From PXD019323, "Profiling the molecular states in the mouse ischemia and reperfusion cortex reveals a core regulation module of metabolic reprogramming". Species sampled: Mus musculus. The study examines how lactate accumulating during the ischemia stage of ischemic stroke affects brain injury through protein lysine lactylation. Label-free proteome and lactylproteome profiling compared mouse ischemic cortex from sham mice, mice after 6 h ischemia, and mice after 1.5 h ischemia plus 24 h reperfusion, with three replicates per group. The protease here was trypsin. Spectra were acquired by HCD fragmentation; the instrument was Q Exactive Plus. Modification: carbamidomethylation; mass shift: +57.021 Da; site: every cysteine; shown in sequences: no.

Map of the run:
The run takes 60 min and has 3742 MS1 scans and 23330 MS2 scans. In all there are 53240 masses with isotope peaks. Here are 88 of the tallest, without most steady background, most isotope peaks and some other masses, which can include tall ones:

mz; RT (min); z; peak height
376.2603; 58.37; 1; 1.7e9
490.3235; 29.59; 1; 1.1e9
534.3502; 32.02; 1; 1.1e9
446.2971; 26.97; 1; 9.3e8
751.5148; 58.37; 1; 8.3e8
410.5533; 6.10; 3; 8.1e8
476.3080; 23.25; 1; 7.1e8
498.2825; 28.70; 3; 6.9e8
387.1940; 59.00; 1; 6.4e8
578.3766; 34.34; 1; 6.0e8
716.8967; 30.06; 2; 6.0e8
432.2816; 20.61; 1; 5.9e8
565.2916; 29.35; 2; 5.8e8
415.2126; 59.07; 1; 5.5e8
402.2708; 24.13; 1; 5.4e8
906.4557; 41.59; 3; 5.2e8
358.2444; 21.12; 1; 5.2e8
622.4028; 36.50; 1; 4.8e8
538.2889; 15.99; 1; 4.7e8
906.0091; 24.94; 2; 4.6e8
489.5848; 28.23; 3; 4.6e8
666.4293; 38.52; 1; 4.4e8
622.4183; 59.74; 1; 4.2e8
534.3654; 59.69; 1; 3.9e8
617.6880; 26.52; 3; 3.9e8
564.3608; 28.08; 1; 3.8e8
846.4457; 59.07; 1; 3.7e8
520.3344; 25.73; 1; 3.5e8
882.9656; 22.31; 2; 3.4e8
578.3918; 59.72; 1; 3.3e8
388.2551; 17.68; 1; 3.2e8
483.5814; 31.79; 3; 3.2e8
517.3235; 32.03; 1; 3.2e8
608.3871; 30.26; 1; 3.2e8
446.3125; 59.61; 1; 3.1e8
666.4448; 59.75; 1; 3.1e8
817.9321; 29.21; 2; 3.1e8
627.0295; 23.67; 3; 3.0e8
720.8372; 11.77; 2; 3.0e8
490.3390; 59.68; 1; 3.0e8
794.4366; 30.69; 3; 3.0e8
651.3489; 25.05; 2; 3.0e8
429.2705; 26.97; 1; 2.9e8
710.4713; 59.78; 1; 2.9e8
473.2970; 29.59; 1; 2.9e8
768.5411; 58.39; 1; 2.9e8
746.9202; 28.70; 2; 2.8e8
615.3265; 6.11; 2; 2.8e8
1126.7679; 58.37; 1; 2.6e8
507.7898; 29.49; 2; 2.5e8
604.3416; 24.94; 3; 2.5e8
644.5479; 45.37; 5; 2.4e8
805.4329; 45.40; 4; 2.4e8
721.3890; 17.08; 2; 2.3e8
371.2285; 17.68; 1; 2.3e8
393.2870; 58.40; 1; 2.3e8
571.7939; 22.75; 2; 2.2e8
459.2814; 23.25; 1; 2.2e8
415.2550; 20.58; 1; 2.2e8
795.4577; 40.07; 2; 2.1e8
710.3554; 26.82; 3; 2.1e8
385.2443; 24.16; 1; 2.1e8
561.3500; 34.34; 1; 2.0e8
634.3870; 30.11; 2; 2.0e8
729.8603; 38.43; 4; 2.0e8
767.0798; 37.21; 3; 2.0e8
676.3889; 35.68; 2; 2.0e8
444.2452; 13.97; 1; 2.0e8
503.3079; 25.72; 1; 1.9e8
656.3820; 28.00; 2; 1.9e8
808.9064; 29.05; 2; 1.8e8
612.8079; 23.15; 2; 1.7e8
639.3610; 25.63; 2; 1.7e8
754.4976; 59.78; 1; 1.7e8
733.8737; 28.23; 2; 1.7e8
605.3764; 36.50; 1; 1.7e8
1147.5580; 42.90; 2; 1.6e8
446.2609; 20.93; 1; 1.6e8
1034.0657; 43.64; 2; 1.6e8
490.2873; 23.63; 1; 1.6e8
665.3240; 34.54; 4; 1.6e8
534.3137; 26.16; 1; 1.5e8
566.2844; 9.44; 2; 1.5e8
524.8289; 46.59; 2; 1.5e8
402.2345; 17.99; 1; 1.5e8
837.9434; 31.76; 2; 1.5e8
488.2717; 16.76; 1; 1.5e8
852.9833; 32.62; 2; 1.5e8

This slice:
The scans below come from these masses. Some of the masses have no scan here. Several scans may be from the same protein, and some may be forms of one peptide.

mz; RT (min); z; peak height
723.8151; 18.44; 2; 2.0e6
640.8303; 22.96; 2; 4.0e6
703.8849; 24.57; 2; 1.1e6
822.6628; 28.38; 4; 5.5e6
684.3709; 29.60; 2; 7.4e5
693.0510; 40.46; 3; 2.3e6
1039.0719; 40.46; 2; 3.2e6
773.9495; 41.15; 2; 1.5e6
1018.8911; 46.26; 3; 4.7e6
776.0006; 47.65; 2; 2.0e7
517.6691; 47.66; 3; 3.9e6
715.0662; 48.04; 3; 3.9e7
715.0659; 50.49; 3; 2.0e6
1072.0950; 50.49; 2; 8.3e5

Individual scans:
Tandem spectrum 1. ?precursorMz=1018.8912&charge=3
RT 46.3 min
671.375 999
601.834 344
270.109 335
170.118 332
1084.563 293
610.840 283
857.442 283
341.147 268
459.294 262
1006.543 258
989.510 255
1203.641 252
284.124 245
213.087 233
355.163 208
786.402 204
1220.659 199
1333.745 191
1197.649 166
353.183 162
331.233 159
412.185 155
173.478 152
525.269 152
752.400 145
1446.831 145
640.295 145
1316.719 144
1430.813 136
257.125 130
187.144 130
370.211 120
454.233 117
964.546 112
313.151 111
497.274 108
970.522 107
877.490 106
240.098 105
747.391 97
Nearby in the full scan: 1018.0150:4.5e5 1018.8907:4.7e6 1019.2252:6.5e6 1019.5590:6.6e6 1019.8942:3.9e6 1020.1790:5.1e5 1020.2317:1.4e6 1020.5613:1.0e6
Candidates: {"QQLVASHLEK(hib)LLGPDAAINLADPDGALAK": "fairly high, 90%"}
Protein: Dynactin subunit 2 (Dctn2, Q99KJ8)
Fragment assignments: {"internal PD": 213.09, "b2-NH3+": 240.10, "b2+": 257.13, "internal GPD": 270.11, "internal PDA": 284.12, "y3+": 331.23, "internal GPDA": 341.15, "b3-NH3+": 353.18, "internal PDAA": 355.16, "b3+": 370.21, "internal PDGAL": 454.23, "y5+": 459.29, "internal PDGALA": 525.27, "b10-H2O++": 601.83, "b10++": 610.84, "y7+": 671.38, "b7-NH3+": 747.39, "y8+": 786.40, "y9+": 857.44, "b8+": 877.49, "y10+": 970.52, "b9-NH3+": 989.51, "b9+": 1006.54, "y11+": 1084.56, "y12+": 1197.65, "b10-NH3+": 1203.64, "b10+": 1220.66, "b11-NH3+": 1316.72, "b11+": 1333.75, "b12+": 1446.83}

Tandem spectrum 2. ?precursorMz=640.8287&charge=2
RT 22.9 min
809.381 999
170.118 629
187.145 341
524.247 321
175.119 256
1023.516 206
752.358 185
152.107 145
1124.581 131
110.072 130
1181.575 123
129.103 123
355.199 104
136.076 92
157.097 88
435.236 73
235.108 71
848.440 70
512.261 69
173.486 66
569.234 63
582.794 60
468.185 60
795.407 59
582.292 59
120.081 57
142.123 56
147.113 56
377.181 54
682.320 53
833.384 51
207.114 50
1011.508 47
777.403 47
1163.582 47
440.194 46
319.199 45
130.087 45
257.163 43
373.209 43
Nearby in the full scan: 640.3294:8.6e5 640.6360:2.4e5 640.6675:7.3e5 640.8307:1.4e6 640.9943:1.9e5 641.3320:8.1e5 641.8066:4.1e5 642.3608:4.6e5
Candidates: {"VGTK(hib)GLDFSDR": "fairly high, 90%"}
Protein: Dynactin subunit 2 (Dctn2, Q99KJ8)
Fragment assignments: {"F immonium": 120.08, "a2+": 129.10, "b2+": 157.10, "y1+": 175.12, "internal FS-CO": 207.11, "internal FS": 235.11, "internal GTK(hib)-H2O": 355.20, "internal GTK(hib)": 373.21, "y3+": 377.18, "y8++": 512.26, "y4+": 524.25, "y10-H2O++": 582.29, "y10-H2O++ 13C": 582.79, "y6+": 752.36, "y7+": 809.38, "y8+": 1023.52, "y10-H2O+": 1163.58, "y10+": 1181.58}

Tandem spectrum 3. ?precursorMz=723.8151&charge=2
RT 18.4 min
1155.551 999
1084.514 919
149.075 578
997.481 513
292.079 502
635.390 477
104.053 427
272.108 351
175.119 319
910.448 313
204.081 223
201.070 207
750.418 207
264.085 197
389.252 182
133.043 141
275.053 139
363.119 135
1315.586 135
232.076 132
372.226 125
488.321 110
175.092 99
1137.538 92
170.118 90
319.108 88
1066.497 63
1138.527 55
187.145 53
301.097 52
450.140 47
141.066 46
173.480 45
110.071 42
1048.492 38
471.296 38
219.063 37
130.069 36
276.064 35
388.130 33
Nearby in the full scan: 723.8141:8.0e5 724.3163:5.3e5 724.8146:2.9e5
Candidates: {"MCASSCDFVK(hib)R": "fairly high, 90%"}
Protein: Lymphocyte antigen 6H (Ly6h, Q9WUC3)
Fragment assignments: {"M immonium": 104.05, "C(cam) immonium": 133.04, "y1+": 175.12, "internal CA-CO": 204.08, "internal CA": 232.08, "a2+": 264.09, "internal CD": 276.06, "b2+": 292.08, "internal CAS-H2O": 301.10, "internal CAS": 319.11, "b3+": 363.12, "y2-NH3+": 372.23, "y2+": 389.25, "y3-NH3+": 471.30, "y3+": 488.32, "y4+": 635.39, "y5+": 750.42, "y6+": 910.45, "y7+": 997.48, "y8-H2O+": 1066.50, "y8+": 1084.51, "y9-H2O+": 1137.54, "y9-NH3+": 1138.53, "y9+": 1155.55, "y10+": 1315.59}

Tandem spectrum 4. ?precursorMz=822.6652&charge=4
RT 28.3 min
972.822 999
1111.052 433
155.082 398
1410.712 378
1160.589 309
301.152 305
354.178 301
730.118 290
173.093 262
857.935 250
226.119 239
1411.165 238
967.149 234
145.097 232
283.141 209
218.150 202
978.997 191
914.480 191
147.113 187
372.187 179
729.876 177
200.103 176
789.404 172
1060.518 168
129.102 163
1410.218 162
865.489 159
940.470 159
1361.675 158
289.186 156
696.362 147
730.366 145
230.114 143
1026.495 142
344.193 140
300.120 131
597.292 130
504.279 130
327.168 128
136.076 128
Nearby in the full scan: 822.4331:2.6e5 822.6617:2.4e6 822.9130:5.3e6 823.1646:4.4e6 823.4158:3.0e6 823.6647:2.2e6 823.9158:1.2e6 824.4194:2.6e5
Candidates: {"ATAGAPPDSSLVTYELHSRPEQDK(hib)FSQAAK": "fairly high, 85%"}
Protein: Dynactin subunit 2 (Dctn2, Q99KJ8)
Fragment assignments: {"y1-H2O+": 129.10, "Y immonium": 136.08, "y3++": 145.10, "y1+": 147.11, "b2-H2O+": 155.08, "b2+": 173.09, "internal QA": 200.10, "y2+": 218.15, "b3-H2O+": 226.12, "internal TAG": 230.11, "b4-H2O+": 283.14, "y3+": 289.19, "internal PDS": 300.12, "b4+": 301.15, "a5+": 344.19, "b5-H2O+": 354.18, "b5+": 372.19, "y5+": 504.28, "internal PPDSSL": 597.29, "y13++": 789.40, "y14++": 857.94, "y7+": 865.49, "y15++": 914.48, "y24+++": 940.47, "y25+++": 972.82, "y16++": 979.00, "y17++": 1060.52, "y18++": 1111.05, "y19++": 1160.59, "y23++": 1361.68, "y24++": 1410.22, "y24++ 13C": 1410.71}

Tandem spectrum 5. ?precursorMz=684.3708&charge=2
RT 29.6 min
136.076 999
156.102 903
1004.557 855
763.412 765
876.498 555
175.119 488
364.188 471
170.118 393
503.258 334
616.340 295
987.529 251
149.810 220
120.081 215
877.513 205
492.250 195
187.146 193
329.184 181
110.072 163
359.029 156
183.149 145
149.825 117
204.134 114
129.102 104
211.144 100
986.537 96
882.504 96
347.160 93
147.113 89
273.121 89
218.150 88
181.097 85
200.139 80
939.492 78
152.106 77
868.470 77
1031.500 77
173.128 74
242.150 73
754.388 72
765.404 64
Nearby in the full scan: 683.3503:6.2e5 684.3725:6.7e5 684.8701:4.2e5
Candidates: {"YK(lac)QIFLGGVDR": "medium, 75%"}
Protein: ADP/ATP translocase 1 (Slc25a4, P48962), if the peptide is right
Fragment assignments: {"F immonium": 120.08, "Y immonium": 136.08, "y1+": 175.12, "internal QI": 242.15, "y2-NH3+": 273.12, "internal K(lac)Q": 329.18, "b2-NH3+": 347.16, "b2+": 364.19, "b3+": 492.25, "y5+": 503.26, "y6+": 616.34, "y7+": 763.41, "y8+": 876.50, "y9-H2O+": 986.54, "y9-NH3+": 987.53, "y9+": 1004.56}

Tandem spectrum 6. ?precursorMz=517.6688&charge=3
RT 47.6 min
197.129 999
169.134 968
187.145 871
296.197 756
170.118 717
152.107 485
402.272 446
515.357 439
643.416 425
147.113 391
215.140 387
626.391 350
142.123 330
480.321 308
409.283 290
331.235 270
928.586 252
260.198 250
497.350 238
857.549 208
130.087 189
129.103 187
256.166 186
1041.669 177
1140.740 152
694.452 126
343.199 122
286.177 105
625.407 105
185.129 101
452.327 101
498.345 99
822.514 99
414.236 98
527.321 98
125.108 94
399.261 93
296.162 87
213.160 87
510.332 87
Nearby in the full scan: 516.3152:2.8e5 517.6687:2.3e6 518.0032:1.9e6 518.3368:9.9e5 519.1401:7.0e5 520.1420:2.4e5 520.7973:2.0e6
Candidates: {"LTPVVLAK(hib)QLAALK": "fairly high, 90%"}
Protein: Dynactin subunit 2 (Dctn2, Q99KJ8)
Fragment assignments: {"y1-H2O+": 129.10, "y1-NH3+": 130.09, "y1+": 147.11, "internal LA": 185.13, "a2+": 187.15, "b2-H2O+": 197.13, "internal VL": 213.16, "b2+": 215.14, "internal LAA": 256.17, "y2+": 260.20, "internal AK(hib)": 286.18, "internal PVV": 296.20, "y3+": 331.24, "internal K(hib)Q": 343.20, "internal LAK(hib)": 399.26, "y4+": 402.27, "internal PVVL": 409.28, "internal AK(hib)Q": 414.24, "internal PVVLA": 480.32, "b5+": 510.33, "y5+": 515.36, "internal LAK(hib)Q": 527.32, "y6-NH3+": 626.39, "y6+": 643.42, "b7+": 694.45, "y7+": 857.55, "y8+": 928.59, "y9+": 1041.67, "y10+": 1140.74}

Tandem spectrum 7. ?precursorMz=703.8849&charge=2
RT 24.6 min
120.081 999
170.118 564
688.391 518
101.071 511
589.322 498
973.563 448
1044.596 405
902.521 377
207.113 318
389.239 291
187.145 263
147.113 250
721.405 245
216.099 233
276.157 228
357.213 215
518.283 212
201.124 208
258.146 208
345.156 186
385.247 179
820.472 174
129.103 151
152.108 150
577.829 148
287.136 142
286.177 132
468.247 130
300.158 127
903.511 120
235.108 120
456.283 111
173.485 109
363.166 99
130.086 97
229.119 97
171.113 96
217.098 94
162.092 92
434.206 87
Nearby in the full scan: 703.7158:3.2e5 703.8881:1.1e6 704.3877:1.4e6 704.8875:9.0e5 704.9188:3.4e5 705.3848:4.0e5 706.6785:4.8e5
Candidates: {"FSQAAK(hib)VAELEK": "fairly high, 90%"}
Protein: Dynactin subunit 2 (Dctn2, Q99KJ8)
Fragment assignments: {"Q immonium": 101.07, "F immonium": 120.08, "y1-H2O+": 129.10, "y1-NH3+": 130.09, "y1+": 147.11, "internal VA": 171.11, "a2+": 207.11, "internal SQ": 216.10, "b2-H2O+": 217.10, "b2+": 235.11, "y2-H2O+": 258.15, "y2+": 276.16, "internal AK(hib)": 286.18, "internal SQA": 287.14, "internal VAE": 300.16, "b3-H2O+": 345.16, "internal AAK(hib)": 357.21, "b3+": 363.17, "internal AK(hib)V": 385.25, "y3+": 389.24, "b4+": 434.21, "internal AAK(hib)V": 456.28, "y4+": 518.28, "y10-H2O++": 577.83, "y5+": 589.32, "y6+": 688.39, "y7+": 902.52, "y8+": 973.56, "y9+": 1044.60}

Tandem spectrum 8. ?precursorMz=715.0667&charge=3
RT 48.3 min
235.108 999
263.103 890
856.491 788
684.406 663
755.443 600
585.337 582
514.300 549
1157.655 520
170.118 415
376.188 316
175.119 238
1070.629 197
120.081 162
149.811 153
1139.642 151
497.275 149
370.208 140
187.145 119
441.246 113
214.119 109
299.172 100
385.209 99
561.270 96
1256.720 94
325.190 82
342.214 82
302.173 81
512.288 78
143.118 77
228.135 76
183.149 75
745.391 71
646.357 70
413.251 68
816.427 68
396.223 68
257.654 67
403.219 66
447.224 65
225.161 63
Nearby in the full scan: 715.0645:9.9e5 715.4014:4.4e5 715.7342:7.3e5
Candidates: {"DFLAGGIAAAVSK(hib)TAVAPIER": "fairly high, 90%"}
Protein: ADP/ATP translocase 1 (Slc25a4, P48962)
Fragment assignments: {"F immonium": 120.08, "y1+": 175.12, "internal AAA": 214.12, "internal GGI": 228.14, "a2+": 235.11, "y4++": 257.65, "b2+": 263.10, "internal LAGG": 299.17, "internal SK(hib)": 302.17, "b3+": 376.19, "internal SK(hib)T-H2O": 385.21, "internal SK(hib)T": 403.22, "b4+": 447.22, "y4-NH3+": 497.28, "y4+": 514.30, "b6+": 561.27, "y5+": 585.34, "y6+": 684.41, "b8+": 745.39, "y7+": 755.44, "b9+": 816.43, "y8+": 856.49, "y9+": 1070.63, "y10-H2O+": 1139.64, "y10+": 1157.66, "y11+": 1256.72}

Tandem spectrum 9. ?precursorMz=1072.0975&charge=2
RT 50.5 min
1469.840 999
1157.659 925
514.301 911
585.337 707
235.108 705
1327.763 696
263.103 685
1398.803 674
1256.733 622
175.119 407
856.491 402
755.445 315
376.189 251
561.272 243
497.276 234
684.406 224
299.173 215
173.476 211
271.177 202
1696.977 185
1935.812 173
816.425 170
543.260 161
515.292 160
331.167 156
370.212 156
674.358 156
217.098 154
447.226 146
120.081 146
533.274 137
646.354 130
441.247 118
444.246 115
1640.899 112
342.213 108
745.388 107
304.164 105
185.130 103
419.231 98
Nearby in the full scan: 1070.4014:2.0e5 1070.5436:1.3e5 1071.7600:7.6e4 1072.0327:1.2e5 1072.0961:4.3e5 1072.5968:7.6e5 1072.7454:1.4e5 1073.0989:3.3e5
The same neutral mass as scan 8, at another charge, but 2 min later. Shared peaks include scan 8's y1+, y4+, y5+, y6+, y7+, y8+, y10+ and y11+.
Candidates: {"DFLAGGIAAAVSK(hib)TAVAPIER": "fairly high, 90%"}
Protein: ADP/ATP translocase 1 (Slc25a4, P48962)
Fragment assignments: {"F immonium": 120.08, "y1+": 175.12, "internal LA": 185.13, "a2+": 235.11, "b2+": 263.10, "internal LAGG": 299.17, "y2+": 304.16, "b3+": 376.19, "a4+": 419.23, "b4+": 447.23, "y4-NH3+": 497.28, "y4+": 514.30, "a6+": 533.27, "b6-H2O+": 543.26, "b6+": 561.27, "y5+": 585.34, "b7+": 674.36, "y6+": 684.41, "b8+": 745.39, "y7+": 755.45, "b9+": 816.43, "y8+": 856.49, "y10+": 1157.66, "y11+": 1256.73, "y12+": 1327.76, "y13+": 1398.80, "y14+": 1469.84, "y17+": 1696.98}

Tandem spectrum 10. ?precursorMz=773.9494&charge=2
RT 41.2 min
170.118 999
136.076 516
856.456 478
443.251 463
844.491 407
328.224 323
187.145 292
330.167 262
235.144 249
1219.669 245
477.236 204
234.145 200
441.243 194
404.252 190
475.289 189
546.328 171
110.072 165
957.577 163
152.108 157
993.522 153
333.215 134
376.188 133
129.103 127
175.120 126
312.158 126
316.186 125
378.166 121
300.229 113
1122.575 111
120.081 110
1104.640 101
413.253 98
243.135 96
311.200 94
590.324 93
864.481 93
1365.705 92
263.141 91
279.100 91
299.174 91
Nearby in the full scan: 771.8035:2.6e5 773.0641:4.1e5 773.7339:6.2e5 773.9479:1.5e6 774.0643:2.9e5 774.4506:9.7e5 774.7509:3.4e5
Candidates: {"LK(hib)DFLAGGIAAAVSK": "fairly high, 90%"}
Protein: ADP/ATP translocase 1 (Slc25a4, P48962)
Fragment assignments: {"F immonium": 120.08, "y1-H2O+": 129.10, "y2+": 234.15, "internal LAGG": 299.17, "a2+": 300.23, "b2-NH3+": 311.20, "y3-NH3+": 316.19, "b2+": 328.22, "y3+": 333.22, "internal DFL": 376.19, "y4+": 404.25, "b3+": 443.25, "y5+": 475.29, "internal K(hib)DF": 477.24, "y6+": 546.33, "b4+": 590.32, "y10+": 844.49, "y11+": 957.58, "y12+": 1104.64, "y13+": 1219.67}

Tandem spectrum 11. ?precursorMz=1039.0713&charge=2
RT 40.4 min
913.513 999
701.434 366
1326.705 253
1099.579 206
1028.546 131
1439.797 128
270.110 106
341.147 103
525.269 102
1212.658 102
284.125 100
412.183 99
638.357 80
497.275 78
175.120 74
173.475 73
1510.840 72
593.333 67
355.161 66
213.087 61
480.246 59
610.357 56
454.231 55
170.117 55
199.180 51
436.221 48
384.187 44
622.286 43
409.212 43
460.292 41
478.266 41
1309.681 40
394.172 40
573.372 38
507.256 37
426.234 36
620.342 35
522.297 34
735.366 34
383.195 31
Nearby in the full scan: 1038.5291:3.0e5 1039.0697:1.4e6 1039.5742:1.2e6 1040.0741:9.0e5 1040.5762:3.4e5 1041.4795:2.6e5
Candidates: {"LLGPDAAINLADPDGALAK(hib)R": "fairly high, 90%"}
Protein: Dynactin subunit 2 (Dctn2, Q99KJ8)
Fragment assignments: {"y1+": 175.12, "a2+": 199.18, "internal PD": 213.09, "internal GPD": 270.11, "internal PDA": 284.13, "internal GPDA": 341.15, "internal PDAA": 355.16, "internal LGPD": 383.20, "internal PDGAL": 454.23, "y3+": 460.29, "b5-H2O+": 478.27, "internal PDGALA": 525.27, "y4+": 573.37, "a7+": 610.36, "b7-H2O+": 620.34, "b7+": 638.36, "y6+": 701.43, "y8+": 913.51, "y9+": 1028.55, "y10+": 1099.58, "y11+": 1212.66, "y12-NH3+": 1309.68, "y12+": 1326.71, "y13+": 1439.80, "y14+": 1510.84}

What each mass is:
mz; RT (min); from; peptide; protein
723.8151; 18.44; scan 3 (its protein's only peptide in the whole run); MCASSCDFVK(hib)R; Ly6h (rests on one peptide)
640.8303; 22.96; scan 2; VGTK(hib)GLDFSDR; Dctn2
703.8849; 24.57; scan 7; FSQAAK(hib)VAELEK; Dctn2
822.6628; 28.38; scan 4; ATAGAPPDSSLVTYELHSRPEQDK(hib)FSQAAK; Dctn2
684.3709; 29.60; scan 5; YK(lac)QIFLGGVDR (uncertain); Slc25a4, if the peptide is right
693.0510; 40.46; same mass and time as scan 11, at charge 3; LLGPDAAINLADPDGALAK(hib)R; Dctn2
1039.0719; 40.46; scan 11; LLGPDAAINLADPDGALAK(hib)R; Dctn2
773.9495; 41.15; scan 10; LK(hib)DFLAGGIAAAVSK; Slc25a4
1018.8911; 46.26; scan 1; QQLVASHLEK(hib)LLGPDAAINLADPDGALAK; Dctn2
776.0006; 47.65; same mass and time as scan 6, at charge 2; LTPVVLAK(hib)QLAALK; Dctn2
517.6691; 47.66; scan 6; LTPVVLAK(hib)QLAALK; Dctn2
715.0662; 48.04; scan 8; DFLAGGIAAAVSK(hib)TAVAPIER; Slc25a4
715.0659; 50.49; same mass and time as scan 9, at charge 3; DFLAGGIAAAVSK(hib)TAVAPIER; Slc25a4
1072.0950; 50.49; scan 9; DFLAGGIAAAVSK(hib)TAVAPIER; Slc25a4

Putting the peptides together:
- Scans 1, 2, 4, 6, 7 and 11: 6 peptides of Dynactin subunit 2 (Dctn2, Q99KJ8). These scans cover residues 62-72, 133-176 and 195-230 of its 402 residues.
- Scans 8, 9 and 10: 2 peptides of ADP/ATP translocase 1 (Slc25a4, P48962). These scans cover residues 9-31 of its 298 residues. Scan 5 may belong here too.